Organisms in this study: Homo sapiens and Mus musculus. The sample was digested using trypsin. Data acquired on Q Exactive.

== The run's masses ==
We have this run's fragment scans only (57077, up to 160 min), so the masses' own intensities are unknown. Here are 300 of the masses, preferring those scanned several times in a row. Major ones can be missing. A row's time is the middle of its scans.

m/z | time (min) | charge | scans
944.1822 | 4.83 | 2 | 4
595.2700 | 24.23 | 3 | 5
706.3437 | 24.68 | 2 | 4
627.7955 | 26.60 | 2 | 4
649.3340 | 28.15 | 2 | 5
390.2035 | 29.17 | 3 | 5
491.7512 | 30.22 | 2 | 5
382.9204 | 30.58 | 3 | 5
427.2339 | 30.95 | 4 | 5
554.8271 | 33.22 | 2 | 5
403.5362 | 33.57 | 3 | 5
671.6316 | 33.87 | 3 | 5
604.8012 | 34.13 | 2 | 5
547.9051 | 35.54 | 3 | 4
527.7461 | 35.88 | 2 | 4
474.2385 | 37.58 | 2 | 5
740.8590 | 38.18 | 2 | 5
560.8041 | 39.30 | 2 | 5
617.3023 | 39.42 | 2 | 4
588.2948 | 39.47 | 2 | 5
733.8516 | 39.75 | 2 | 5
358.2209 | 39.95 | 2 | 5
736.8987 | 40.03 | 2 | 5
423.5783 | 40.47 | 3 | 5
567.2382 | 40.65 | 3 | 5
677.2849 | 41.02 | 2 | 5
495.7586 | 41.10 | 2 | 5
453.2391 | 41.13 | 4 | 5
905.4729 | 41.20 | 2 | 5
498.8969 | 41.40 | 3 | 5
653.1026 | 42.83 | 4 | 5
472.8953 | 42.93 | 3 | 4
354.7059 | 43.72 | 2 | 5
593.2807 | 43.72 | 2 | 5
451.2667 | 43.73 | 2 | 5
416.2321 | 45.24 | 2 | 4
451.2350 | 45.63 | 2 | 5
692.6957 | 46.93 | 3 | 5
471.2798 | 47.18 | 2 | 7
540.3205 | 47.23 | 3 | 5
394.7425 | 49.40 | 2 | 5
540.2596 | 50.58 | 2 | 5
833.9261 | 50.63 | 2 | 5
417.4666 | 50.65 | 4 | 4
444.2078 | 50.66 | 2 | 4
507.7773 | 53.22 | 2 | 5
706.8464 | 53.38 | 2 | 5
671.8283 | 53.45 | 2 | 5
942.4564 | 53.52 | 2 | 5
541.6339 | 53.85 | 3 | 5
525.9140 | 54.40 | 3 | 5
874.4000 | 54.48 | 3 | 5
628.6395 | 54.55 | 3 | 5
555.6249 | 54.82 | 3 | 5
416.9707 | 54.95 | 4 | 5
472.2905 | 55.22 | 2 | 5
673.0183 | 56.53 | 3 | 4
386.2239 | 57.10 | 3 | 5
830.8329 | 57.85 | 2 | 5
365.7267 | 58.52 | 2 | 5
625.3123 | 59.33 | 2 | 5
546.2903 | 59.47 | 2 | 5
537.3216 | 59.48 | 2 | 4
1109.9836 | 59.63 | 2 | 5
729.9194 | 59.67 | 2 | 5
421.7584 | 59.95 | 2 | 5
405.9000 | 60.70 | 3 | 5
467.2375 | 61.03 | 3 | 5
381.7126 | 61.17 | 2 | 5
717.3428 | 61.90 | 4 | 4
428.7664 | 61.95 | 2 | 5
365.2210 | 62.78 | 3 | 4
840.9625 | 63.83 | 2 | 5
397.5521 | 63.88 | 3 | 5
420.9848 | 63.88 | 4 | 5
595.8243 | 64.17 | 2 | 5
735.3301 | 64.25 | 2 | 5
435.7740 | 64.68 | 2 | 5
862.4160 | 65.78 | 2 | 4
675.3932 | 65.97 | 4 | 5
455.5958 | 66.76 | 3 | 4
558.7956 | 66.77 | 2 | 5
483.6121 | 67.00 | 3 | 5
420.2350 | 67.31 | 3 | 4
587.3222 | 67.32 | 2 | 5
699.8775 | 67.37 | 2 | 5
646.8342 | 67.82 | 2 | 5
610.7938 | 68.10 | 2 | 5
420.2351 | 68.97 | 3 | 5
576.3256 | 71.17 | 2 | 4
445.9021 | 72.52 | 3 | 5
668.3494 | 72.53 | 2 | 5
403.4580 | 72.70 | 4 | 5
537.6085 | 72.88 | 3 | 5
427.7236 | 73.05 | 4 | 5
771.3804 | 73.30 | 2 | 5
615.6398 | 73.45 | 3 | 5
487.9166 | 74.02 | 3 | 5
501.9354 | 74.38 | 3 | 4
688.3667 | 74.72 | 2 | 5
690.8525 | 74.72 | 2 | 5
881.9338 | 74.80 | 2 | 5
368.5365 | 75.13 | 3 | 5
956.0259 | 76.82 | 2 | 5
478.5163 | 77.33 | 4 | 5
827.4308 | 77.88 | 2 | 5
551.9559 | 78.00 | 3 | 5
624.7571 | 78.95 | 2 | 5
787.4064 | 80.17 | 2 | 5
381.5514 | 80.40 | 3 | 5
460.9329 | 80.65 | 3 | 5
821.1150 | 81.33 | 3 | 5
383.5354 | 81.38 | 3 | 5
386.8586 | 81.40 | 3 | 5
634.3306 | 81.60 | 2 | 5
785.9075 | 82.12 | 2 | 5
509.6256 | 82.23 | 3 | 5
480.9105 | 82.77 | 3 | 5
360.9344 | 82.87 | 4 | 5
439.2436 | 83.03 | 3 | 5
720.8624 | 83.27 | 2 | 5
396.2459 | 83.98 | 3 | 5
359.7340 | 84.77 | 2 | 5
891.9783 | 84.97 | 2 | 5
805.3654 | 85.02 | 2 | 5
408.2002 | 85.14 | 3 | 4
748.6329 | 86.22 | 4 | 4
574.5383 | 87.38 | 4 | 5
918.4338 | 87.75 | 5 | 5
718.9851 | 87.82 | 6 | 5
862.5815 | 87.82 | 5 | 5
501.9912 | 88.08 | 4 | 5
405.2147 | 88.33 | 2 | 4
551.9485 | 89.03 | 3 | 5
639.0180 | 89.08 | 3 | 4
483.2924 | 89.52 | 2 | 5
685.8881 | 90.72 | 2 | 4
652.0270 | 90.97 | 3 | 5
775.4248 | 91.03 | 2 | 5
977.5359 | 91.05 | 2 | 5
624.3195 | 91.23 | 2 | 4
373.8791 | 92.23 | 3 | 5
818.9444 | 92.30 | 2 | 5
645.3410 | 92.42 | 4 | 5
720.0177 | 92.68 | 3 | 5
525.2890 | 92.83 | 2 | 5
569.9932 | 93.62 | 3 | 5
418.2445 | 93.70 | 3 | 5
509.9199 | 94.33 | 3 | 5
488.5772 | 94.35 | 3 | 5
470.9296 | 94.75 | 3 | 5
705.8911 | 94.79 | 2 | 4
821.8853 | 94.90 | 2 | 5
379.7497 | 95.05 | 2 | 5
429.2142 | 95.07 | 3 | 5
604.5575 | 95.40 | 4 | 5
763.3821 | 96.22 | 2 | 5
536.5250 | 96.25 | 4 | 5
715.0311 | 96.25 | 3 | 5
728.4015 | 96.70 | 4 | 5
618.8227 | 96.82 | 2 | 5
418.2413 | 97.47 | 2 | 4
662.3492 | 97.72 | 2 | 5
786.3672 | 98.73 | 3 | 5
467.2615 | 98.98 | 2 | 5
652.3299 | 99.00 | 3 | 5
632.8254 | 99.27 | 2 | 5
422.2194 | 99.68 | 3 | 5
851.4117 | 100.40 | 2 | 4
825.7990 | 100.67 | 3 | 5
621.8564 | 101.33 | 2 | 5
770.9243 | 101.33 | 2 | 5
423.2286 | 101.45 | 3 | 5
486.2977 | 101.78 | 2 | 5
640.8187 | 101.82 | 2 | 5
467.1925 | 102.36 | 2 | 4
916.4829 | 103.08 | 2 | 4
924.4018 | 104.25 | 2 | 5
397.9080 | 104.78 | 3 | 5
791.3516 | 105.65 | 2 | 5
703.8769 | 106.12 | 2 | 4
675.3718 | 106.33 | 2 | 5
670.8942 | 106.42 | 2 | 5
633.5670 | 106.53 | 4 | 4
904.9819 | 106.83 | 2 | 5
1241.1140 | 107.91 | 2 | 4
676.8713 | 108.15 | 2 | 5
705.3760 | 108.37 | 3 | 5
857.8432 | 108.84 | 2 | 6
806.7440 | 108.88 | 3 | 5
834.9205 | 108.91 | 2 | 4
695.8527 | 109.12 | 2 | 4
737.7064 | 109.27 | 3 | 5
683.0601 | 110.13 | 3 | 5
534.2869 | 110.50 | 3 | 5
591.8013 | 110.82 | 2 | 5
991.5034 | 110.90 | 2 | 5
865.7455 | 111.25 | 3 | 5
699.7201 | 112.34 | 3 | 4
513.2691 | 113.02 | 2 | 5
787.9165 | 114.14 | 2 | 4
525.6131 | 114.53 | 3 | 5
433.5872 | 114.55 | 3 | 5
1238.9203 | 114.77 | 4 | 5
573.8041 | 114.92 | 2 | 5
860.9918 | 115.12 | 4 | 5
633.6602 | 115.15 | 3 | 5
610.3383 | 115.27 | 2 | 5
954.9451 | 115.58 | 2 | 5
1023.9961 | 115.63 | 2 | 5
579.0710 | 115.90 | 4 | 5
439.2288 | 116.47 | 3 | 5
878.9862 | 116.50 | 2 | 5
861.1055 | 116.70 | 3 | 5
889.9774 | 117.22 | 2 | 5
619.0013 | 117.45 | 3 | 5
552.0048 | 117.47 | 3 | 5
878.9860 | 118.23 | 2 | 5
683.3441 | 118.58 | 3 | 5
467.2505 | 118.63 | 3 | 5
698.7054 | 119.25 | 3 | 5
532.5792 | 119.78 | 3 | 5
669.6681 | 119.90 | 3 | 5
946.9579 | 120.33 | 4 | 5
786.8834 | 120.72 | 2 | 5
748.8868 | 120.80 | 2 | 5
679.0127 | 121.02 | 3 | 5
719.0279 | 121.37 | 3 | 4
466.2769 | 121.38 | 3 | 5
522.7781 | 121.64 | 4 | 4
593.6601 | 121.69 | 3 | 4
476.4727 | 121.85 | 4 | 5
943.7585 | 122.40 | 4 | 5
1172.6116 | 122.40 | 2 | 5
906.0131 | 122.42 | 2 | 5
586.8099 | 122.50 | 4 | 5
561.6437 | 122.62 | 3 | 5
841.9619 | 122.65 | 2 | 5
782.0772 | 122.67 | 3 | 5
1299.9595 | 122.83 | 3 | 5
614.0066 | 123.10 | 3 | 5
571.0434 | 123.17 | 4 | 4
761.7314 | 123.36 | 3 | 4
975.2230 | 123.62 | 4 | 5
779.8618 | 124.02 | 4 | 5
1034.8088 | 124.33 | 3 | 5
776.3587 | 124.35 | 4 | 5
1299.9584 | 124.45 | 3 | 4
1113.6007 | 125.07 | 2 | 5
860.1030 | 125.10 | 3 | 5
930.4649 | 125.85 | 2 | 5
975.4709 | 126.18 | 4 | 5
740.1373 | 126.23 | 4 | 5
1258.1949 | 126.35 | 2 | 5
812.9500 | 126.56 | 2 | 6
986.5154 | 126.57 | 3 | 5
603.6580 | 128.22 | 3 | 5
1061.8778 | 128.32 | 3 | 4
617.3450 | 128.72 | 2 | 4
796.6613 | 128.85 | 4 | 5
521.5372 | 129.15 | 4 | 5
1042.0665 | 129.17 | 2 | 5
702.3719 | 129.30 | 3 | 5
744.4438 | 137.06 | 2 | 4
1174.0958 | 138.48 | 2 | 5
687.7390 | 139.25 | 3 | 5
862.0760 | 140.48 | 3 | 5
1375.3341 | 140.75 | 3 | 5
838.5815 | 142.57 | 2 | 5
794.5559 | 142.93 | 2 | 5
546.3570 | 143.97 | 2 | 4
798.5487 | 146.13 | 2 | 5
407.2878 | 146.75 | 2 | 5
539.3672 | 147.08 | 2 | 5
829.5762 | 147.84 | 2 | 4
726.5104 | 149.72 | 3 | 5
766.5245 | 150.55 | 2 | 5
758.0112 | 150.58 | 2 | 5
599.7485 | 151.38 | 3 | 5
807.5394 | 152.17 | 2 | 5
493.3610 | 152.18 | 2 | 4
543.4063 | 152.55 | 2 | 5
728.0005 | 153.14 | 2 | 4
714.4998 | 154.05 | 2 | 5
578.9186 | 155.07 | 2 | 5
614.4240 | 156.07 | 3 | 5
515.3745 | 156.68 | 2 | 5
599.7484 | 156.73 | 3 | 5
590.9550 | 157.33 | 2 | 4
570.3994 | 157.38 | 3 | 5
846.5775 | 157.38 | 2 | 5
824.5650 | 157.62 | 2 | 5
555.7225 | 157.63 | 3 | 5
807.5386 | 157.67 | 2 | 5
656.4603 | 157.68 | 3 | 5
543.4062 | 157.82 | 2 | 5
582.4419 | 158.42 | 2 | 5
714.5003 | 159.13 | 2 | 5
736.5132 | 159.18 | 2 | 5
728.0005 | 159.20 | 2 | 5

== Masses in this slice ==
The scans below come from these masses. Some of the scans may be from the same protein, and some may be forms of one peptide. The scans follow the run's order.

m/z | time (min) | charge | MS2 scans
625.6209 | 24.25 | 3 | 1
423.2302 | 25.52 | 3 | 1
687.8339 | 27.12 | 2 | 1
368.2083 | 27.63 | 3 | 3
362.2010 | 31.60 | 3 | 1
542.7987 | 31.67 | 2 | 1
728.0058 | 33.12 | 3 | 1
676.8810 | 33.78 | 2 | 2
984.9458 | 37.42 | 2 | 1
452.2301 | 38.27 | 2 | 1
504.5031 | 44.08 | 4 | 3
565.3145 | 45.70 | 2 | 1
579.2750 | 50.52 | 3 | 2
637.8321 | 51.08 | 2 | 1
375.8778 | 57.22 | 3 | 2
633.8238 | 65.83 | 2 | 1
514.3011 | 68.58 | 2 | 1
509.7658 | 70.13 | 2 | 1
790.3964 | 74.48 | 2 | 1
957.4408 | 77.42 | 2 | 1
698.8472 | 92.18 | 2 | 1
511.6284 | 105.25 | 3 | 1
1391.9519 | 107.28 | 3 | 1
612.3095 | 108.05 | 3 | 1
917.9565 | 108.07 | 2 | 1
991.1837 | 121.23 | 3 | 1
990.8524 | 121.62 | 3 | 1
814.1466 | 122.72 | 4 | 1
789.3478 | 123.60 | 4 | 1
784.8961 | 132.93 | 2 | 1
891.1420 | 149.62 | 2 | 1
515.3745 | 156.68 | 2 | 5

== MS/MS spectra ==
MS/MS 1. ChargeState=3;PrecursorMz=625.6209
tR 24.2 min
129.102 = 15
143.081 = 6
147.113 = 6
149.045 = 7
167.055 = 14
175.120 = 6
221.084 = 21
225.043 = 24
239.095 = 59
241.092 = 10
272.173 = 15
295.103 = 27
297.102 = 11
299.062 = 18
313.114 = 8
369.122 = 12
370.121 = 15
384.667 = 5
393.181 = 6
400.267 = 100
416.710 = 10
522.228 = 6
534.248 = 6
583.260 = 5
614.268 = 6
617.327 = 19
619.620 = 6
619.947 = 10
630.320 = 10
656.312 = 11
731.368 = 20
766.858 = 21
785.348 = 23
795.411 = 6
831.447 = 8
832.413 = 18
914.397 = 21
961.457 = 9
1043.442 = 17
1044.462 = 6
Fragment annotation: 147.113 = y1, 400.267 = y3, 630.320 = y5, 731.368 = y6, 832.413 = y7, 416.710 = y7²⁺, 961.457 = y8, 143.081 = b2, 656.312 = b6, 785.348 = b7, 393.181 = b7²⁺, 914.397 = b8, 1043.442 = b9, 522.228 = b9²⁺, 129.102 = y1-H2O, 384.667 = b7-NH3²⁺, 614.268 = b11-H2O²⁺, 619.620 = parent-H2O³⁺, 619.947 = parent-NH3³⁺
First choice: AAQRDNEEETTDDPRK (confident, 99%)
Source protein: Cell division cycle 5-like protein (CDC5L, Q99459)

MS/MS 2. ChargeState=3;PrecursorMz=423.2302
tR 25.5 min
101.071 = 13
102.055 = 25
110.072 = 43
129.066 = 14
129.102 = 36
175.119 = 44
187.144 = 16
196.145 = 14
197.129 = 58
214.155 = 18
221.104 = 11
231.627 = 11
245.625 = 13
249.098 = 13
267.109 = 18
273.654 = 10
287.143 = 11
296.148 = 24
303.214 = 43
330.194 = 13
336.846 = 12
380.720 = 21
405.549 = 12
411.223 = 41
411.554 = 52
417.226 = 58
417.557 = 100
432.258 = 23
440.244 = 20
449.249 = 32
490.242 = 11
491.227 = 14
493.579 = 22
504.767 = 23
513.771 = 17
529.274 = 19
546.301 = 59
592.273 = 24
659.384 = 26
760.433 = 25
Fragment annotation: 175.119 = y1, 303.214 = y2, 432.258 = y3, 546.301 = y4, 273.654 = y4²⁺, 659.384 = y5, 330.194 = y5²⁺, 760.433 = y6, 380.720 = y6²⁺, 449.249 = y7²⁺, 513.771 = y8²⁺, 529.274 = y4-NH3, 440.244 = y7-H2O²⁺, 504.767 = y8-H2O²⁺, 490.242 = b4-H2O, 491.227 = b4-NH3, 245.625 = b4-H2O²⁺, 592.273 = b5-NH3, 296.148 = b5-H2O²⁺, 101.071 = a1, 214.155 = a2, 417.226 = parent-H2O³⁺, 417.557 = parent-NH3³⁺, 249.098 = int. EH-H2O, 267.109 = int. EH, 102.055 = E immonium, 110.072 = H immonium
First choice: QIEHTLNEKR (confident, 99%)
Source protein: cAMP-dependent protein kinase catalytic subunit alpha (PRKACA, P17612) (or a close relative)

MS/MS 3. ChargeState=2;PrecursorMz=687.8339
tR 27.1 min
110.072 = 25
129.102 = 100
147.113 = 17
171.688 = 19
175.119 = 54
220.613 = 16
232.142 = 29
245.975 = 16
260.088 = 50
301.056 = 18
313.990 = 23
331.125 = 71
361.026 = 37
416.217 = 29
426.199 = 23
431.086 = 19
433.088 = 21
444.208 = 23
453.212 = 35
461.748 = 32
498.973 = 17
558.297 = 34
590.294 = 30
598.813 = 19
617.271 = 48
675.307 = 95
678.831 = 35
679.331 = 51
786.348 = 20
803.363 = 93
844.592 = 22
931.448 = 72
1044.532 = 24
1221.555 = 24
Fragment annotation: 175.119 = y1, 232.142 = y2, 675.307 = y6, 803.363 = y7, 931.448 = y8, 1044.532 = y9, 558.297 = y10²⁺, 260.088 = b3, 331.125 = b4, 444.208 = b5, 786.348 = y7-NH3, 426.199 = b5-H2O, 416.217 = a5, 678.831 = parent-H2O²⁺, 679.331 = parent-NH3²⁺
First choice: SGDALKQGQEEGR (confident, 99%)
Source protein: SAM and SH3 domain-containing protein 1 (SASH1, O94885)

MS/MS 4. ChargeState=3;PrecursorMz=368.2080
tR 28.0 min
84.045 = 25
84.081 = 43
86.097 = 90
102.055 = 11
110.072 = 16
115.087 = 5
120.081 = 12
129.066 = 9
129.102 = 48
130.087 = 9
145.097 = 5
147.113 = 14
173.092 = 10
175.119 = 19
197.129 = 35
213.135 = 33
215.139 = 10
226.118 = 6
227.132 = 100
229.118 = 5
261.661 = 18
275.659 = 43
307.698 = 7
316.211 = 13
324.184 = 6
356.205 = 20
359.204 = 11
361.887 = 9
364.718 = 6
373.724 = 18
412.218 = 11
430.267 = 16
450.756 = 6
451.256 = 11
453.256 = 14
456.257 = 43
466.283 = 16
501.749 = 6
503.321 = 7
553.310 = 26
Fragment annotation: 175.119 = y1, 359.204 = y3, 456.257 = y4, 553.310 = y5, 356.205 = b4, 453.256 = b5, 227.132 = b5²⁺, 275.659 = b6²⁺, 324.184 = b7²⁺, 226.118 = int. GAP
First choice: GR[Methyl]GAPPPPPSR (fairly confident, 85%)
Source protein: Actin nucleation-promoting factor WASL (WASL, O00401)

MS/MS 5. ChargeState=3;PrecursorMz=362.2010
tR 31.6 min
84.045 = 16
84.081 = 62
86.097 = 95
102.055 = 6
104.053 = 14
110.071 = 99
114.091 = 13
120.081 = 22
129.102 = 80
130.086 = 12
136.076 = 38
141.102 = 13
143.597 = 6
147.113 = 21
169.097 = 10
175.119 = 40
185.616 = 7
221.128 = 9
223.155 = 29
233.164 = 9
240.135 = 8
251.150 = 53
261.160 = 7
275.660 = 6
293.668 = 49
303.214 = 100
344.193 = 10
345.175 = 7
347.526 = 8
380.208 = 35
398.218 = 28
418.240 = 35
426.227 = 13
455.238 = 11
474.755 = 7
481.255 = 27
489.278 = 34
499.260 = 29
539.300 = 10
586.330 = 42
Fragment annotation: 175.119 = y1, 303.214 = y2, 418.240 = y3, 489.278 = y4, 586.330 = y5, 293.668 = y5²⁺, 344.193 = y6²⁺, 251.150 = b2, 398.218 = b3, 143.597 = y2-NH3²⁺, 380.208 = b3-H2O, 481.255 = b4-H2O, 223.155 = a2, 141.102 = int. PA-CO, 169.097 = int. PA, 233.164 = int. LF-CO, 261.160 = int. LF, 84.081 = K-NH3 immonium, 86.097 = L/I immonium, 110.071 = H immonium, 120.081 = F immonium
First choice: HLFTPADKR (confident, 99%)
Source protein: Exosome complex exonuclease RRP44 (DIS3, Q9Y2L1)

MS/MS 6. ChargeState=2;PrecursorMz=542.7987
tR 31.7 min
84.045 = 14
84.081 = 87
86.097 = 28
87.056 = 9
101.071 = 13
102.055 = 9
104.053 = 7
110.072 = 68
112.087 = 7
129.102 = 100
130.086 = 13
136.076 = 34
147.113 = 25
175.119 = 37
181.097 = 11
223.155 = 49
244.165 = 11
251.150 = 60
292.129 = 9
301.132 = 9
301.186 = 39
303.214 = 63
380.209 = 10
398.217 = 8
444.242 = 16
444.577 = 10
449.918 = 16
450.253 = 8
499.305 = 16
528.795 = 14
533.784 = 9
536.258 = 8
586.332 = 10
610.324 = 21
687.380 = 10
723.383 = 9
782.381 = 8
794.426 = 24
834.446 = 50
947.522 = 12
The same neutral mass as scan 5, in a different charge state and at about the same time. Shared peaks include that scan's b2, b3, y1, y2 and y5.
Fragment annotation: 175.119 = y1, 303.214 = y2, 586.332 = y5, 687.380 = y6, 834.446 = y7, 947.522 = y8, 251.150 = b2, 398.217 = b3, 782.381 = b7, 380.209 = b3-H2O, 223.155 = a2, 84.081 = K-NH3 immonium, 86.097 = L/I immonium, 110.072 = H immonium, 112.087 = R-NH3 immonium
First choice: HLFTPADKR (confident, 99%)
Source protein: Exosome complex exonuclease RRP44 (DIS3, Q9Y2L1)

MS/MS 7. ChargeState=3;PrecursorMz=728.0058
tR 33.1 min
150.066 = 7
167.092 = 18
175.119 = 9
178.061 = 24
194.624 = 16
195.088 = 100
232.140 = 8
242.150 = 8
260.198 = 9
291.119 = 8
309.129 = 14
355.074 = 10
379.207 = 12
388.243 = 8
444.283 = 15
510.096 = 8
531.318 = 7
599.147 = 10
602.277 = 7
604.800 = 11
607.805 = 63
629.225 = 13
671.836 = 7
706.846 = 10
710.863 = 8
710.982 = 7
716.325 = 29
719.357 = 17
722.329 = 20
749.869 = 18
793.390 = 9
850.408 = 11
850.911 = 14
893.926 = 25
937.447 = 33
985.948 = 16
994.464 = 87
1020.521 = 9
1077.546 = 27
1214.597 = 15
Fragment annotation: 175.119 = y1, 232.140 = y2, 388.243 = y3, 194.624 = y3²⁺, 749.869 = y16²⁺, 793.390 = y17²⁺, 850.408 = y18²⁺, 893.926 = y19²⁺, 937.447 = y20²⁺, 994.464 = y21²⁺, 195.088 = b2, 309.129 = b3, 985.948 = y21-NH3²⁺, 291.119 = b3-H2O, 167.092 = a2, 722.329 = parent-NH3³⁺, 242.150 = int. LQ, 850.911 = y18²⁺+i
First choice: GHNSSNSPSLQAGGAEGAGDRGR (fairly confident, 90%)
Source protein: Isoform 6 of Ankyrin repeat and KH domain-containing protein 1 (ANKHD1, Q8IWZ3-6)

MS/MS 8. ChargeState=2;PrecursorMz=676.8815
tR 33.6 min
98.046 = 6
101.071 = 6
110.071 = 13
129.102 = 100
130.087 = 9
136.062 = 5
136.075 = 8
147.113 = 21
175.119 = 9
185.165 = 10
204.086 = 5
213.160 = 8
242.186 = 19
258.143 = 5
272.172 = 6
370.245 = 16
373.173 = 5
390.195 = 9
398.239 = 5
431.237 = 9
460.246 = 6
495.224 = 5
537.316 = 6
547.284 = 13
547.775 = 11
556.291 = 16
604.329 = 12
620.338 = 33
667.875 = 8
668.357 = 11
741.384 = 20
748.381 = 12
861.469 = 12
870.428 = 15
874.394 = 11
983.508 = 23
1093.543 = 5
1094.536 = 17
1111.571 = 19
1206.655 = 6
Fragment annotation: 147.113 = y1, 390.195 = y3, 604.329 = y5, 741.384 = y6, 870.428 = y7, 983.508 = y8, 1111.571 = y9, 556.291 = y9²⁺, 620.338 = y10²⁺, 242.186 = b2, 370.245 = b3, 1206.655 = b10, 129.102 = y1-H2O, 130.087 = y1-NH3, 258.143 = y2-H2O, 373.173 = y3-NH3, 1094.536 = y9-NH3, 547.284 = y9-H2O²⁺, 547.775 = y9-NH3²⁺, 667.875 = parent-H2O²⁺, 668.357 = parent-NH3²⁺, 101.071 = Q immonium, 110.071 = H immonium
First choice: LKQIEHTLNEK (confident, 99%)
Source protein: cAMP-dependent protein kinase catalytic subunit alpha (PRKACA, P17612) (or a close relative)

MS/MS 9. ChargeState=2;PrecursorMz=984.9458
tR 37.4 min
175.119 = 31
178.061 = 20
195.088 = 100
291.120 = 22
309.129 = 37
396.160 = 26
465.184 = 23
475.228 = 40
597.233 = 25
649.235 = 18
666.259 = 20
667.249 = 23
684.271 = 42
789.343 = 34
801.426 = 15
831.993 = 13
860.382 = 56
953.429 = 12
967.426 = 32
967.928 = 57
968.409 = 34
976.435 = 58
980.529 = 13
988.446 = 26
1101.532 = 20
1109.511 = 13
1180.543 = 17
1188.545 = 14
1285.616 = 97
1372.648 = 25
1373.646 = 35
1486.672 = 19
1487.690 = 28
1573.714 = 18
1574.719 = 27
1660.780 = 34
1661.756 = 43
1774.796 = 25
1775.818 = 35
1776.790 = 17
Relative to scan 7, this peptide measures about 213.12 Da lighter. Shared peaks include scan 7's b2, b3 and y1.
Fragment annotation: 175.119 = y1, 475.228 = y5, 789.343 = y9, 860.382 = y10, 988.446 = y11, 1101.532 = y12, 1188.545 = y13, 1285.616 = y14, 1372.648 = y15, 1486.672 = y16, 1573.714 = y17, 1660.780 = y18, 1774.796 = y19, 195.088 = b2, 309.129 = b3, 396.160 = b4, 597.233 = b6, 684.271 = b7, 1109.511 = b11, 1180.543 = b12, 291.120 = b3-H2O, 465.184 = b5-H2O, 666.259 = b7-H2O, 667.249 = b7-NH3, 1661.756 = b19-H2O, 976.435 = parent-NH3²⁺, 1373.646 = y15+i, 1574.719 = y17+i
First choice: GHNSSNSPSLQAGGAEGAGDR (confident, 99%)
Source protein: Isoform 6 of Ankyrin repeat and KH domain-containing protein 1 (ANKHD1, Q8IWZ3-6)

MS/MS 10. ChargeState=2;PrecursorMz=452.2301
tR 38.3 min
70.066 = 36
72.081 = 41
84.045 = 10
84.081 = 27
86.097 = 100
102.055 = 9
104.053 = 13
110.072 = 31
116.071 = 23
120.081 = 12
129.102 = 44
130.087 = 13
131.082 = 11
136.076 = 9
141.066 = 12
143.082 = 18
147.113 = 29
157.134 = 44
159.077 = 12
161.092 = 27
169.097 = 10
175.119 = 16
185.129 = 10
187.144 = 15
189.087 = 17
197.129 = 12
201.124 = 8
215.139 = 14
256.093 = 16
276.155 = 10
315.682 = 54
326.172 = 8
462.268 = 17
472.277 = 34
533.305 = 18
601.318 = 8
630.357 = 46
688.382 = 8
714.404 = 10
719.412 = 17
Fragment annotation: 175.119 = y1, 462.268 = y4, 533.305 = y5, 630.357 = y6, 315.682 = y6²⁺, 159.077 = b2, 141.066 = b2-H2O, 256.093 = b3-H2O, 131.082 = a2, 70.066 = P immonium, 86.097 = L/I immonium
First choice: ASDPASSLR (confident, 99%)
Source protein: RalBP1-associated Eps domain-containing protein 1 (REPS1, Q96D71)

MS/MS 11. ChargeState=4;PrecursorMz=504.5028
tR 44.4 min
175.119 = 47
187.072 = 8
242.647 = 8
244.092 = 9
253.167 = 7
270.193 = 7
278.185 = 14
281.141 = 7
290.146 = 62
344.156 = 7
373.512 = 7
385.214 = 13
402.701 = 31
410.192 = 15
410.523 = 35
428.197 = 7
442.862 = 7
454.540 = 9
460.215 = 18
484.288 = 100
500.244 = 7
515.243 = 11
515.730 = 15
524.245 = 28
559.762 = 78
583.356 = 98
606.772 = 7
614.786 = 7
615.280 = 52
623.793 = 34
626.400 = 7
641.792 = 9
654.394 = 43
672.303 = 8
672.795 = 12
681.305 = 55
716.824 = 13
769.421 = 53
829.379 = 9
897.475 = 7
Fragment annotation: 559.762 = y10²⁺, 623.793 = y11²⁺, 681.305 = y12²⁺, 716.824 = y13²⁺, 583.356 = b5, 654.394 = b6, 769.421 = b7, 897.475 = b8, 614.786 = y11-H2O²⁺, 615.280 = y11-NH3²⁺, 672.303 = y12-H2O²⁺, 672.795 = y12-NH3²⁺, 500.244 = parent-NH3⁴⁺, 187.072 = int. AD, 244.092 = int. DQ
First choice: LLVEQADQGAFFGEEKSF (tentative, 60%)
Source protein: Disks large homolog 5 N-terminal domain-containing protein (1700024B05Rik, Q9DA05, Mus musculus), if the peptide is right

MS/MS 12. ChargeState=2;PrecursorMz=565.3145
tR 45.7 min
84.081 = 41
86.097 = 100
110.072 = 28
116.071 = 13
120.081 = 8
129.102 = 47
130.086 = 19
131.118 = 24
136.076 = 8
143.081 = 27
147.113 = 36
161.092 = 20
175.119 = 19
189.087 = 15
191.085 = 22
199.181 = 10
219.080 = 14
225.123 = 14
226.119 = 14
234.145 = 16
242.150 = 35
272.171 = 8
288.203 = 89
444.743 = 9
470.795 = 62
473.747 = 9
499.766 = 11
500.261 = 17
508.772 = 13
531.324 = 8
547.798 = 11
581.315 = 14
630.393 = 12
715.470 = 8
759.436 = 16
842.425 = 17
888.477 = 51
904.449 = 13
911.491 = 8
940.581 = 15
Fragment annotation: 175.119 = y1, 288.203 = y2, 531.324 = y4, 630.393 = y5, 759.436 = y6, 888.477 = y7, 444.743 = y7²⁺, 508.772 = y8²⁺, 242.150 = b2, 842.425 = b7, 499.766 = y8-H2O²⁺, 500.261 = y8-NH3²⁺, 225.123 = b2-NH3, 84.081 = K-NH3 immonium, 86.097 = L/I immonium
First choice: LQEEVKDLR (confident, 99%)
Source protein: Poly(A) polymerase alpha (PAPOLA, P51003) (or a close relative)

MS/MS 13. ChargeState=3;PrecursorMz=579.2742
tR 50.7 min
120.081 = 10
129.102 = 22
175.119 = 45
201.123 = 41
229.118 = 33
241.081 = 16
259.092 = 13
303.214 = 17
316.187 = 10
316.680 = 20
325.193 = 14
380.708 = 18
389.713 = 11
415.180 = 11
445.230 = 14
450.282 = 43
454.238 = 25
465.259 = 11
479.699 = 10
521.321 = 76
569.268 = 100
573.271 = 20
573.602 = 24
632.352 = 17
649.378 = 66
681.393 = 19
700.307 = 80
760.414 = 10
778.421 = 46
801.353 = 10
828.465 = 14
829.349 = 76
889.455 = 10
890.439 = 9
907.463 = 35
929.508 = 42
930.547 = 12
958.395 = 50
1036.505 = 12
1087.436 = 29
Fragment annotation: 175.119 = y1, 303.214 = y2, 450.282 = y3, 521.321 = y4, 649.378 = y5, 778.421 = y6, 389.713 = y6²⁺, 907.463 = y7, 1036.505 = y8, 454.238 = b4, 569.268 = b5, 700.307 = b6, 829.349 = b7, 415.180 = b7²⁺, 958.395 = b8, 479.699 = b8²⁺, 1087.436 = b9, 632.352 = y5-NH3, 316.680 = y5-NH3²⁺, 760.414 = y6-H2O, 380.708 = y6-H2O²⁺, 889.455 = y7-H2O, 890.439 = y7-NH3, 445.230 = y7-H2O²⁺, 801.353 = a7, 573.271 = parent-H2O³⁺, 573.602 = parent-NH3³⁺, 241.081 = int. EE-H2O, 259.092 = int. EE, 120.081 = F immonium
First choice: RPAEDMEEEQAFKR (confident, 99%)
Source protein: Heterogeneous nuclear ribonucleoprotein K (HNRNPK, P61978)

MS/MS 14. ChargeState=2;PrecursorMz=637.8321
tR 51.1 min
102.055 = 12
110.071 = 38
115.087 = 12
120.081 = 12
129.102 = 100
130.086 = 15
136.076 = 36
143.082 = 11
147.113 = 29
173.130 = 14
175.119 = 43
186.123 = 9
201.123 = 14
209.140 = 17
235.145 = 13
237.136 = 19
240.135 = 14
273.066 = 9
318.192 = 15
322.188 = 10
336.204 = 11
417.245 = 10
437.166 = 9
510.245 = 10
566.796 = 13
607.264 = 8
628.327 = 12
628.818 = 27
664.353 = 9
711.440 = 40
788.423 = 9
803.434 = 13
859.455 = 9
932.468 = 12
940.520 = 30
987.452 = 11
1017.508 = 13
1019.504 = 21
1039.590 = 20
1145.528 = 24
Fragment annotation: 147.113 = y1, 803.434 = y6, 932.468 = y7, 1019.504 = y8, 566.796 = y9²⁺, 143.082 = b2, 129.102 = y1-H2O, 130.086 = y1-NH3, 115.087 = a2, 102.055 = E immonium
First choice: AALSEEELERK (confident, 99%)
Source protein: Eukaryotic translation initiation factor 4 gamma 3 (EIF4G3, O43432)

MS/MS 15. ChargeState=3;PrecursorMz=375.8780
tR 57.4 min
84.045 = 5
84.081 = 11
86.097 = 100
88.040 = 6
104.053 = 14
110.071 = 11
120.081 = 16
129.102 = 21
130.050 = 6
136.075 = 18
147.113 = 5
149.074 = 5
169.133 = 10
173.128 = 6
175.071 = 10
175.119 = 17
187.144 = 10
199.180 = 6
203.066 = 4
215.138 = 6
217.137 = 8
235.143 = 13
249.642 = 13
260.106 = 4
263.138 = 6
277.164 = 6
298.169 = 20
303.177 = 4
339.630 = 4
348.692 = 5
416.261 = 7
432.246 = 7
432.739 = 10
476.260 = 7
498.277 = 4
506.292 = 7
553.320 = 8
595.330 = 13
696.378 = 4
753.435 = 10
Fragment annotation: 175.119 = y1, 303.177 = y2, 416.261 = y3, 553.320 = y4, 277.164 = y4²⁺, 753.435 = y6, 476.260 = b8²⁺, 432.246 = y7-H2O²⁺, 432.739 = y7-NH3²⁺, 217.137 = a2, 260.106 = int. MQ, 84.045 = Q-NH3 immonium, 86.097 = L/I immonium, 104.053 = M immonium, 110.071 = H immonium
First choice: IMQSLHLQR (confident, 99%)
Source protein: Rho GTPase-activating protein 12 (ARHGAP12, Q8IWW6)

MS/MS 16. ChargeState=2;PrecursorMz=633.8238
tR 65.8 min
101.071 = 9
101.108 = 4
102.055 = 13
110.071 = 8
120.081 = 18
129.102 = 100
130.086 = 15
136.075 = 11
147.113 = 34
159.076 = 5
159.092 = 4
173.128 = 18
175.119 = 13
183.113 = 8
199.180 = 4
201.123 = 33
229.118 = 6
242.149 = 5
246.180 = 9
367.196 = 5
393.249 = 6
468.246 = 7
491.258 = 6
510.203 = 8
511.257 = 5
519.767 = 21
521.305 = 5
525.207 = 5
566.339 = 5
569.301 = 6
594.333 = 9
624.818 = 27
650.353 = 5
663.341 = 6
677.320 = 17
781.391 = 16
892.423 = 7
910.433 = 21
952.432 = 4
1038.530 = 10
Fragment annotation: 147.113 = y1, 246.180 = y2, 393.249 = y3, 521.305 = y4, 650.353 = y5, 781.391 = y6, 910.433 = y7, 1038.530 = y8, 519.767 = y8²⁺, 569.301 = y9²⁺, 229.118 = b2, 129.102 = y1-H2O, 130.086 = y1-NH3, 892.423 = y7-H2O, 511.257 = y8-NH3²⁺, 468.246 = b4-H2O, 102.055 = a1, 201.123 = a2, 624.818 = parent-H2O²⁺, 101.071 = Q immonium, 101.108 = K immonium, 120.081 = F immonium
First choice: EVKEMEQFVK (confident, 99%)
Source protein: Testin (TES, Q9UGI8)

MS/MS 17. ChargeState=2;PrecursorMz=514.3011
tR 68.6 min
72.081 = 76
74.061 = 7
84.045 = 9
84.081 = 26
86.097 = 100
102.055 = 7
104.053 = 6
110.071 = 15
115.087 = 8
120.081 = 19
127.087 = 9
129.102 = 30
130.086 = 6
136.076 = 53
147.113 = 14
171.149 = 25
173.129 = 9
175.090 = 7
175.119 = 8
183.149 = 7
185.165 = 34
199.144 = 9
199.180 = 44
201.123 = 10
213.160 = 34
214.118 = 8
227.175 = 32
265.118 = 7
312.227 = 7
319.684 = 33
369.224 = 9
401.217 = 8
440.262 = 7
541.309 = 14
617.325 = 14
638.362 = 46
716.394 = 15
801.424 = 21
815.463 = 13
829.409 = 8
Fragment annotation: 175.119 = y1, 369.224 = y3, 440.262 = y4, 541.309 = y5, 638.362 = y6, 319.684 = y6²⁺, 801.424 = y7, 401.217 = y7²⁺, 227.175 = b2, 199.180 = a2, 74.061 = T immonium, 86.097 = L/I immonium, 136.076 = Y immonium
First choice: IIYPTAPPR (confident, 99%)
Source protein: Lysophospholipase-like protein 1 (LYPLAL1, Q5VWZ2)

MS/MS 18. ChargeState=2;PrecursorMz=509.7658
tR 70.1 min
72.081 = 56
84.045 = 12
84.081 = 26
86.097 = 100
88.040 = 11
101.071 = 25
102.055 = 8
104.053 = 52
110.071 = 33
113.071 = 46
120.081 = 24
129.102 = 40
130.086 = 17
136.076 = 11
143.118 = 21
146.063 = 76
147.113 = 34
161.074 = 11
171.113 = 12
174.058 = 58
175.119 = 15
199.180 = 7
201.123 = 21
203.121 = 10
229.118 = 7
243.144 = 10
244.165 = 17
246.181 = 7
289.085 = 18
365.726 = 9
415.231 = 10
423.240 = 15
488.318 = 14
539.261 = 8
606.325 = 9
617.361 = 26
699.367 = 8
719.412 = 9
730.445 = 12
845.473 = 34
Fragment annotation: 147.113 = y1, 246.181 = y2, 488.318 = y4, 617.361 = y5, 730.445 = y6, 365.726 = y6²⁺, 845.473 = y7, 423.240 = y7²⁺, 174.058 = b1, 289.085 = b2, 129.102 = y1-H2O, 130.086 = y1-NH3, 146.063 = a1, 201.123 = int. DL-CO, 229.118 = int. DL, 243.144 = int. NK, 72.081 = V immonium, 84.045 = E-H2O immonium, 84.081 = K-NH3 immonium, 86.097 = L/I immonium, 88.040 = D immonium, 102.055 = E immonium, 104.053 = M immonium
First choice: [Acetyl]-MDLENKVK (confident, 99%)
Source protein: Testin (TES, Q9UGI8)

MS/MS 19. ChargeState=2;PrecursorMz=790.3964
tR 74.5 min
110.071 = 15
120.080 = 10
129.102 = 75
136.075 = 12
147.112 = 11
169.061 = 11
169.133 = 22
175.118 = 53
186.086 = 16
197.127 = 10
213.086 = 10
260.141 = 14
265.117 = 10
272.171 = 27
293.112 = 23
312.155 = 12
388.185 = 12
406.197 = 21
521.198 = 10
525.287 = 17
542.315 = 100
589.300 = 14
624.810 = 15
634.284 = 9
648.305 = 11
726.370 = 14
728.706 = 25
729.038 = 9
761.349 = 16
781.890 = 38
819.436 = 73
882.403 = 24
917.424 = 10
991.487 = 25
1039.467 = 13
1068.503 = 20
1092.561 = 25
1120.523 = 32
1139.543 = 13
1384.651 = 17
Fragment annotation: 175.118 = y1, 819.436 = y7, 991.487 = y9, 1120.523 = y10, 624.810 = y11²⁺, 589.300 = b5, 761.349 = b7, 917.424 = y8-NH3, 136.075 = Y immonium
First choice: LSMKEGDPAIYAER (fairly confident, 90%)
Source protein: Testin (TES, Q9UGI8)

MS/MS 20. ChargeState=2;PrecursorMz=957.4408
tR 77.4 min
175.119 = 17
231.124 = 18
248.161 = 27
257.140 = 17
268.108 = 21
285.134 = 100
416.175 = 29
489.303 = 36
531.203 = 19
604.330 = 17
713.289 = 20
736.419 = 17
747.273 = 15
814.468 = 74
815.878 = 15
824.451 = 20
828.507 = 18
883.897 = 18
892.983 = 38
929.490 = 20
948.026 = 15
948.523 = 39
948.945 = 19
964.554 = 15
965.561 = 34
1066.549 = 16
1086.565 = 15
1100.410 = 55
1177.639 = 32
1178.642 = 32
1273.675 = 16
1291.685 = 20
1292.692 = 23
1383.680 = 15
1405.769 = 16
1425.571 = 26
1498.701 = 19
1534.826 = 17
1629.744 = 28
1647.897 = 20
Fragment annotation: 248.161 = y2, 489.303 = y4, 604.330 = y5, 814.468 = y7, 929.490 = y8, 1066.549 = y9, 1383.680 = y12, 1498.701 = y13, 1629.744 = y14, 883.897 = y15²⁺, 285.134 = b2, 416.175 = b3, 531.203 = b4, 747.273 = b6, 1100.410 = b9, 1425.571 = b12, 713.289 = b12²⁺, 257.140 = a2
First choice: FHMDSETHDPIDLQTK (confident, 99%)
Source protein: Exosome complex exonuclease RRP44 (DIS3, Q9Y2L1)

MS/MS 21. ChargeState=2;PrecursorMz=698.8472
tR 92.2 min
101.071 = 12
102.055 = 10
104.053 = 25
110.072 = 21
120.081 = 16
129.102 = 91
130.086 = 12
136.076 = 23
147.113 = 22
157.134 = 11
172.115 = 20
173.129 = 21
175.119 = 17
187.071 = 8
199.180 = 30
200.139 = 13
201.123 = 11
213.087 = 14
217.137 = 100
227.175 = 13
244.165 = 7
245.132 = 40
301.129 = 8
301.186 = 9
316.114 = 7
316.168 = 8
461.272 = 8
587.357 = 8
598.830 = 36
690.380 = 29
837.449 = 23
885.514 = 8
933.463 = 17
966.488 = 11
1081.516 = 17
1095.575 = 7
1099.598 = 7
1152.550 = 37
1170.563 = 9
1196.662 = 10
Fragment annotation: 147.113 = y1, 461.272 = y4, 690.380 = y7, 837.449 = y8, 966.488 = y9, 1081.516 = y10, 1152.550 = y11, 245.132 = b2, 316.168 = b3, 129.102 = y1-H2O, 130.086 = y1-NH3, 217.137 = a2, 187.071 = int. AD, 316.114 = int. ADE, 102.055 = E immonium, 104.053 = M immonium, 120.081 = F immonium
First choice: MLADEFGTASNIK (fairly confident, 90%)
Source protein: Eukaryotic peptide chain release factor subunit 1 (ETF1, P62495)

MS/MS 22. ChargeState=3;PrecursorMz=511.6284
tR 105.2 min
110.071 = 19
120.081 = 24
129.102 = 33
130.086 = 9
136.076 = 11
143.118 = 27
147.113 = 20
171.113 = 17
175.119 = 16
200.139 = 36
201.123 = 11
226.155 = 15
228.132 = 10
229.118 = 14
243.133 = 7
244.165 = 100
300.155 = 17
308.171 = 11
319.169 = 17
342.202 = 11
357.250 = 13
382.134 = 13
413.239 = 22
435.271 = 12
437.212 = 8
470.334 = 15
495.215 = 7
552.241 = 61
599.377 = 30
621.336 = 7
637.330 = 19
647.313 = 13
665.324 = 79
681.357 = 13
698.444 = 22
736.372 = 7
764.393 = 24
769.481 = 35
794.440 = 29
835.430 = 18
Fragment annotation: 147.113 = y1, 244.165 = y2, 357.250 = y3, 470.334 = y4, 599.377 = y5, 698.444 = y6, 769.481 = y7, 171.113 = b2, 308.171 = b3, 437.212 = b4, 552.241 = b5, 665.324 = b6, 764.393 = b7, 835.430 = b8, 129.102 = y1-H2O, 130.086 = y1-NH3, 226.155 = y2-H2O, 647.313 = b6-H2O, 143.118 = a2, 637.330 = a6, 201.123 = int. DI-CO, 229.118 = int. DI, 243.133 = int. EL, 300.155 = int. AVE, 342.202 = int. VEL, 382.134 = int. HED, 413.239 = int. AVEL, 110.071 = H immonium
First choice: AVHEDIVAVELLPK (confident, 99%)
Source protein: Exosome complex exonuclease RRP44 (DIS3, Q9Y2L1)

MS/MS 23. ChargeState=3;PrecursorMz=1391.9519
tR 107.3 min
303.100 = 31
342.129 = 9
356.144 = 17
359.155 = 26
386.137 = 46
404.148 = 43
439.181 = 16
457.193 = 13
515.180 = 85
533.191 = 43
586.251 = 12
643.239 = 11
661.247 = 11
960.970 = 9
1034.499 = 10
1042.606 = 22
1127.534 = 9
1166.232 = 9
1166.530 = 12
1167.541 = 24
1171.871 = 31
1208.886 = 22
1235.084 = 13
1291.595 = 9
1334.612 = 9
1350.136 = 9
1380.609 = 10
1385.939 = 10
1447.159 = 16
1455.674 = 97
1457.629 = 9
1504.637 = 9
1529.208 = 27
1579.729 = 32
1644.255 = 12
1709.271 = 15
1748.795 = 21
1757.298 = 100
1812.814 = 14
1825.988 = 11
Fragment annotation: 1167.541 = y9, 1579.729 = y13, 960.970 = y16²⁺, 1034.499 = y17²⁺, 1127.534 = y19²⁺, 1235.084 = y21²⁺, 1350.136 = y23²⁺, 1455.674 = y25²⁺, 1529.208 = y26²⁺, 1644.255 = y28²⁺, 1757.298 = y30²⁺, 303.100 = b2, 404.148 = b3, 533.191 = b4, 661.247 = b5, 1447.159 = y25-NH3²⁺, 1748.795 = y30-NH3²⁺, 1812.814 = y31-NH3²⁺, 386.137 = b3-H2O, 515.180 = b4-H2O, 643.239 = b5-H2O, 1385.939 = parent-H2O³⁺, 356.144 = int. PEE, 359.155 = int. TEQ, 457.193 = int. PEET
First choice: [Acetyl]-METEQPEETFPNTETNGEFGKRPAEDMEEEQAFKR (fairly confident, 90%)
Source protein: Heterogeneous nuclear ribonucleoprotein K (HNRNPK, P61978)

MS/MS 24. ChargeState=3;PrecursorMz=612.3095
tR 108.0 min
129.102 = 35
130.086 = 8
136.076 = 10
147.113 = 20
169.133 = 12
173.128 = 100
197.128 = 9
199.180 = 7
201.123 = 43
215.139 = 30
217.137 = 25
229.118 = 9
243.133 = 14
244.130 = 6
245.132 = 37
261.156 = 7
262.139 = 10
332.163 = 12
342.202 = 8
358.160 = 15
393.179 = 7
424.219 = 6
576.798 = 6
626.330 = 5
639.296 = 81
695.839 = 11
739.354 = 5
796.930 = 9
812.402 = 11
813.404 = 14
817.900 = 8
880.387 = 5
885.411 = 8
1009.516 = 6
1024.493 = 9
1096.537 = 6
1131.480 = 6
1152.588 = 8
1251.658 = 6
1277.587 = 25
Fragment annotation: 147.113 = y1, 262.139 = y2, 393.179 = y3, 880.387 = y7, 1277.587 = y11, 639.296 = y11²⁺, 695.839 = y12²⁺, 817.900 = y14²⁺, 201.123 = b2, 332.163 = b3, 129.102 = y1-H2O, 130.086 = y1-NH3, 244.130 = y2-H2O, 173.128 = a2, 217.137 = int. ML-CO, 245.132 = int. ML
First choice: TVMLIPGDKMNEIMDK (confident, 99%)
Source protein: BRCA2 and CDKN1A-interacting protein (BCCIP, Q9P287)
Likely interfering peptide: LEDLIVKDGLTDVYNK (3+), giving 243.133 = b2, 261.156 = y2, 358.160 = b3, 424.219 = y3, 1024.493 = y9, 1152.588 = y10, 1251.658 = y11

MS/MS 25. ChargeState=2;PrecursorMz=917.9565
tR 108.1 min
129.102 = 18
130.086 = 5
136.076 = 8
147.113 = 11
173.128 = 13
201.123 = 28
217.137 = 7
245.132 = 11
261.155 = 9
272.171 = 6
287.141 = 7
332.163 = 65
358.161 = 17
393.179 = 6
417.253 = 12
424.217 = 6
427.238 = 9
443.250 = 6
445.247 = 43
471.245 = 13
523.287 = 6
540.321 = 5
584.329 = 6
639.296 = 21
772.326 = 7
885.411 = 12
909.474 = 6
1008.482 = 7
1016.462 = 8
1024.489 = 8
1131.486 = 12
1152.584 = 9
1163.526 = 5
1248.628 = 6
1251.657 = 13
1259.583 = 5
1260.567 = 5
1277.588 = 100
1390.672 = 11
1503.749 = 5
The same neutral mass as scan 24, at another charge and at about the same time. Recurring here: scan 24's b2, b3, y1, y3, y11 and y11²⁺.
Fragment annotation: 147.113 = y1, 393.179 = y3, 1008.482 = y8, 1277.588 = y11, 639.296 = y11²⁺, 1390.672 = y12, 1503.749 = y13, 201.123 = b2, 332.163 = b3, 445.247 = b4, 129.102 = y1-H2O, 130.086 = y1-NH3, 1259.583 = y11-H2O, 1260.567 = y11-NH3, 427.238 = b4-H2O, 540.321 = b5-H2O, 173.128 = a2, 417.253 = a4, 217.137 = int. ML-CO, 245.132 = int. ML
First choice: TVMLIPGDKMNEIMDK (fairly confident, 90%)
Source protein: BRCA2 and CDKN1A-interacting protein (BCCIP, Q9P287)
Likely interfering peptide: LEDLIVKDGLTDVYNK (2+), giving 261.155 = y2, 358.161 = b3, 424.217 = y3, 471.245 = b4, 523.287 = y4, 584.329 = b5, 1024.489 = y9, 1152.584 = y10, 1251.657 = y11

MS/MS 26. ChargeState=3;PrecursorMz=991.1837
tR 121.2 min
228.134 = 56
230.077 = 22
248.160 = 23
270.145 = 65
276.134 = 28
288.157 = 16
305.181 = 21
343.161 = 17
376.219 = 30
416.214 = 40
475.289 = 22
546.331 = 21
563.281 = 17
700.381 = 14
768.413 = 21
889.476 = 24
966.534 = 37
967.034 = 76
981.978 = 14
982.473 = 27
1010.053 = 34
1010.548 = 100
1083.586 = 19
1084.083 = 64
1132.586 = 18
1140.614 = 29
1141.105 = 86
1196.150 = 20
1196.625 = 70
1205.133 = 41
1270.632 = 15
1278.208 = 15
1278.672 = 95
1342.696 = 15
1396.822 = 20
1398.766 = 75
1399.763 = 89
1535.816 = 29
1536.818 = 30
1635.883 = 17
Fragment annotation: 248.160 = y2, 376.219 = y3, 475.289 = y4, 546.331 = y5, 1399.763 = y13, 700.381 = y13²⁺, 1536.818 = y14, 1635.883 = y15, 967.034 = y18²⁺, 1010.548 = y19²⁺, 1084.083 = y20²⁺, 1141.105 = y21²⁺, 1205.133 = y22²⁺, 1278.672 = y23²⁺, 1342.696 = y24²⁺, 288.157 = b3, 416.214 = b4, 563.281 = b5, 1132.586 = y21-NH3²⁺, 1196.625 = y22-NH3²⁺, 270.145 = b3-H2O, 228.134 = int. VQ
First choice: TSVQFQNFSPTVVHPGDLQ[Deamidated]TQLAVQTK (tentative, 45%) / TSVQFQNFSPTVVHPGDLQTQ[Deamidated]LAVQTK (doubtful, 35%)
Source protein: AP-2 complex subunit alpha-1 (AP2A1, O95782), if the peptide is right

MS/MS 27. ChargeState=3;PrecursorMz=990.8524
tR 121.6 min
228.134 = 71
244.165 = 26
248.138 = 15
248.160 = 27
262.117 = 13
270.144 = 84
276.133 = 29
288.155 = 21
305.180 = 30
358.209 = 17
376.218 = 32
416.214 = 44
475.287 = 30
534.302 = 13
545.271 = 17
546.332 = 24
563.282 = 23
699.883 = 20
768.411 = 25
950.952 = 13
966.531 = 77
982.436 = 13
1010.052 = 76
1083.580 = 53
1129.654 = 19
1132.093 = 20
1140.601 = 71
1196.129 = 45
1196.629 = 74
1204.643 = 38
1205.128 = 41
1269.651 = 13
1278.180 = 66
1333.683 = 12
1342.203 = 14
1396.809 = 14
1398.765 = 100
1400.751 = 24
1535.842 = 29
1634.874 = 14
Fragment annotation: 248.160 = y2, 376.218 = y3, 475.287 = y4, 546.332 = y5, 1129.654 = y10, 1398.765 = y13, 699.883 = y13²⁺, 768.411 = y14²⁺, 1634.874 = y15, 966.531 = y18²⁺, 1010.052 = y19²⁺, 1083.580 = y20²⁺, 1140.601 = y21²⁺, 1204.643 = y22²⁺, 1278.180 = y23²⁺, 1342.203 = y24²⁺, 288.155 = b3, 416.214 = b4, 563.282 = b5, 358.209 = y3-H2O, 1132.093 = y21-NH3²⁺, 1196.129 = y22-NH3²⁺, 1269.651 = y23-NH3²⁺, 1333.683 = y24-NH3²⁺, 270.144 = b3-H2O, 545.271 = b5-H2O, 228.134 = int. VQ, 248.138 = int. QF-CO, 262.117 = int. NF, 276.133 = int. QF, 534.302 = int. PTVVH, 1196.629 = y22-NH3²⁺+i
First choice: TSVQFQNFSPTVVHPGDLQTQLAVQTK (confident, 99%)
Source protein: AP-2 complex subunit alpha-1 (AP2A1, O95782)

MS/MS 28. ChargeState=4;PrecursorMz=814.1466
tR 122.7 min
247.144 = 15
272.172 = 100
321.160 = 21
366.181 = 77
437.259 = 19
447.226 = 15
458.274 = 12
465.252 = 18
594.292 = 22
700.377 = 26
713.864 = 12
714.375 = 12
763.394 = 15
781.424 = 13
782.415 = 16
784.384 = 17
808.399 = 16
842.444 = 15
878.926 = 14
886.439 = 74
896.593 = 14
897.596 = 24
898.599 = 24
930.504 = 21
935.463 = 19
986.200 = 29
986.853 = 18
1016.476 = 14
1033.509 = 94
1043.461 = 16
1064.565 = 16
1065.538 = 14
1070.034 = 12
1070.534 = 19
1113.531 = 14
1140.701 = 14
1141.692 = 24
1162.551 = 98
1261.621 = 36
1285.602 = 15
Fragment annotation: 713.864 = y13²⁺, 878.926 = y16²⁺, 935.463 = y17²⁺, 781.424 = b8, 1285.602 = b12
First choice: TGLGTHTIPDYEVLSNEPHETMPIAAFGQK (tentative, 60%)
Source protein: Protein lin-9 homolog (LIN9, Q5TKA1), if the peptide is right

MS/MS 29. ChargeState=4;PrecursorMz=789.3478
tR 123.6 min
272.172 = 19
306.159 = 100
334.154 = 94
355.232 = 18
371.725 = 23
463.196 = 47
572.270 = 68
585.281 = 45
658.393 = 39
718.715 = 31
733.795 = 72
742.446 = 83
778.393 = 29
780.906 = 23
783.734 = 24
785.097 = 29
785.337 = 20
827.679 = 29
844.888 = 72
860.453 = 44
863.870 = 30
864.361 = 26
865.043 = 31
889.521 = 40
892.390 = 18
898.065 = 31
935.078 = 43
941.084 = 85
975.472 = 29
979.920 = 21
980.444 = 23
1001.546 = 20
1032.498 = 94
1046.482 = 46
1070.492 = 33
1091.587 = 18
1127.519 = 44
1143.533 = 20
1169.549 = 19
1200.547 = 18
Fragment annotation: 658.393 = y5, 860.453 = y7, 975.472 = y8, 1032.498 = y9, 1169.549 = y10, 585.281 = y10²⁺, 844.888 = y15²⁺, 865.043 = y23³⁺, 898.065 = y24³⁺, 941.084 = y25³⁺, 334.154 = b2, 463.196 = b3, 1143.533 = b9, 572.270 = b9²⁺, 1200.547 = b10, 733.795 = b12²⁺, 306.159 = a2, 785.097 = parent-NH3⁴⁺, 355.232 = int. LQL
First choice: FWEVISDEHGIDPTGTYHGDSDLQLER with a calcium ion in place of two protons (+37.947 Da) (unlocalised) (tentative, 40%)
Source protein: Tubulin beta-4B chain (TUBB4B, P68371) (or a close relative), if the peptide is right

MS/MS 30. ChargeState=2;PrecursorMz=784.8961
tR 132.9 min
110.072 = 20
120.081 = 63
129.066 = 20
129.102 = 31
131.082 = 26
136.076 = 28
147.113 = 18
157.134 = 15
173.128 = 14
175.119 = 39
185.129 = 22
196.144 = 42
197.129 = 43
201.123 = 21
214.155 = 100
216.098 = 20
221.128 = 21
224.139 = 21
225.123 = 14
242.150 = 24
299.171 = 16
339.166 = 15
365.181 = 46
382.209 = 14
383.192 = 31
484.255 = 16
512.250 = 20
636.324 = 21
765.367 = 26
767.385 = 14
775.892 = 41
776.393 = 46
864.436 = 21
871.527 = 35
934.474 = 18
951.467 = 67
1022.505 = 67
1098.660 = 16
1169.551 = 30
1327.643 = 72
Fragment annotation: 175.119 = y1, 636.324 = y4, 765.367 = y5, 864.436 = y6, 951.467 = y7, 1022.505 = y8, 1327.643 = y11, 242.150 = b2, 299.171 = b3, 224.139 = b2-H2O, 225.123 = b2-NH3, 382.209 = b4-H2O, 383.192 = b4-NH3, 214.155 = a2, 775.892 = parent-H2O²⁺, 120.081 = F immonium, 776.393 = parent-H2O²⁺+i
First choice: QIGTFASVEQFWR (confident, 99%)
Source protein: Eukaryotic translation initiation factor 4E type 2 (EIF4E2, O60573)

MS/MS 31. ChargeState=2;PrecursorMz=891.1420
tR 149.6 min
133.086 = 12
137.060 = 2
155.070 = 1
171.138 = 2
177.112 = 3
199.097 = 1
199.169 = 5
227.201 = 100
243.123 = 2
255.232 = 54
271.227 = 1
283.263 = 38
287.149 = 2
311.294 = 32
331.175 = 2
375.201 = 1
Fragment annotation: no assignments
First choice: no confident match

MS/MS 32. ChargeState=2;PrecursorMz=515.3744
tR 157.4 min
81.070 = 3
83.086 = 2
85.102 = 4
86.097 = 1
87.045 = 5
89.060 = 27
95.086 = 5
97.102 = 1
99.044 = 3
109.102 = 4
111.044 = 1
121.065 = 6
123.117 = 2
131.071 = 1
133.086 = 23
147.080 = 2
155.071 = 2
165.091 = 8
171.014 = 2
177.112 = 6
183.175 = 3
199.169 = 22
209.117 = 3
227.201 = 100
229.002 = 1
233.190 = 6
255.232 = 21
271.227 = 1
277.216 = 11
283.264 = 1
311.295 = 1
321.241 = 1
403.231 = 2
Fragment annotation: no assignments
First choice: none found

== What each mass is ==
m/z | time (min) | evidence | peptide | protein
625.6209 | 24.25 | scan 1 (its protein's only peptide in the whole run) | AAQRDNEEETTDDPRK | CDC5L (rests on one peptide)
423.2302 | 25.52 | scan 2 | QIEHTLNEKR | PRKACA (or a close relative)
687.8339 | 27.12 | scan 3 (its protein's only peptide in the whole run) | SGDALKQGQEEGR | SASH1 (rests on one peptide)
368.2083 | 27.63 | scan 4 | GR[Methyl]GAPPPPPSR | WASL
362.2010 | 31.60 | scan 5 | HLFTPADKR | DIS3
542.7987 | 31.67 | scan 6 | HLFTPADKR | DIS3
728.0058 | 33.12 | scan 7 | GHNSSNSPSLQAGGAEGAGDRGR | ANKHD1
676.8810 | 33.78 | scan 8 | LKQIEHTLNEK | PRKACA (or a close relative)
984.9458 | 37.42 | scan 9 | GHNSSNSPSLQAGGAEGAGDR | ANKHD1
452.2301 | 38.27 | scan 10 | ASDPASSLR | REPS1
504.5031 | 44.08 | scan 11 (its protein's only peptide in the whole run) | LLVEQADQGAFFGEEKSF (uncertain) | Disks large homolog 5 N-terminal domain-containing protein (Q9DA05), if the peptide is right (rests on one peptide)
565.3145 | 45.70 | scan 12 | LQEEVKDLR | PAPOLA (or a close relative)
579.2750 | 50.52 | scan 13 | RPAEDMEEEQAFKR | HNRNPK
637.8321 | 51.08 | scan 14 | AALSEEELERK | EIF4G3
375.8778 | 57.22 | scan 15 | IMQSLHLQR | ARHGAP12
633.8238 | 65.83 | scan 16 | EVKEMEQFVK | TES
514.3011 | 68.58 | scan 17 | IIYPTAPPR | LYPLAL1
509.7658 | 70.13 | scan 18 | [Acetyl]-MDLENKVK | TES
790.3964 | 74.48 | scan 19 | LSMKEGDPAIYAER | TES
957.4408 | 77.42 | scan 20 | FHMDSETHDPIDLQTK | DIS3
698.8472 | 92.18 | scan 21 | MLADEFGTASNIK | ETF1
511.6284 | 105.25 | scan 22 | AVHEDIVAVELLPK | DIS3
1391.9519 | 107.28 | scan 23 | [Acetyl]-METEQPEETFPNTETNGEFGKRPAEDMEEEQAFKR | HNRNPK
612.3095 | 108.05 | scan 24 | TVMLIPGDKMNEIMDK | BCCIP
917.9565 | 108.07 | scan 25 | TVMLIPGDKMNEIMDK | BCCIP
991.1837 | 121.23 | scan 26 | TSVQFQNFSPTVVHPGDLQ[Deamidated]TQLAVQTK (only a guess) | AP2A1, if the peptide is right
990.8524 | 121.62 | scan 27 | TSVQFQNFSPTVVHPGDLQTQLAVQTK | AP2A1
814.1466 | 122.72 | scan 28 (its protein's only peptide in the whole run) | TGLGTHTIPDYEVLSNEPHETMPIAAFGQK (uncertain) | LIN9, if the peptide is right (rests on one peptide)
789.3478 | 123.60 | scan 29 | FWEVISDEHGIDPTGTYHGDSDLQLER and a calcium ion in place of two protons (+37.947 Da), position not fixed by the fragments (only a guess) | TUBB4B (or a close relative), if the peptide is right
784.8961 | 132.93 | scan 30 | QIGTFASVEQFWR | EIF4E2
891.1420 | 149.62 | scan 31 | not assigned | -
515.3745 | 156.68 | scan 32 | not assigned | -

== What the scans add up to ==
- Scans 2 and 8: 2 peptides of cAMP-dependent protein kinase catalytic subunit alpha (PRKACA, P17612). These scans cover residues 83-94 of its 351 residues. Each could also come from a close relative.
- Scans 5, 6, 20 and 22: 3 peptides of Exosome complex exonuclease RRP44 (DIS3, Q9Y2L1). These scans cover residues 286-299, 371-379 and 639-654 of its 958 residues.
- Scans 7 and 9: 2 peptides of Isoform 6 of Ankyrin repeat and KH domain-containing protein 1 (ANKHD1, Q8IWZ3-6). These scans cover residues 2592-2614 of its 2617 residues.
- Scans 13 and 23: 2 peptides of Heterogeneous nuclear ribonucleoprotein K (HNRNPK, P61978). These scans cover residues 1-35 of its 463 residues.
- Scans 16, 18 and 19: 3 peptides of Testin (TES, Q9UGI8). These scans cover residues 1-8, 171-180 and 241-254 of its 421 residues.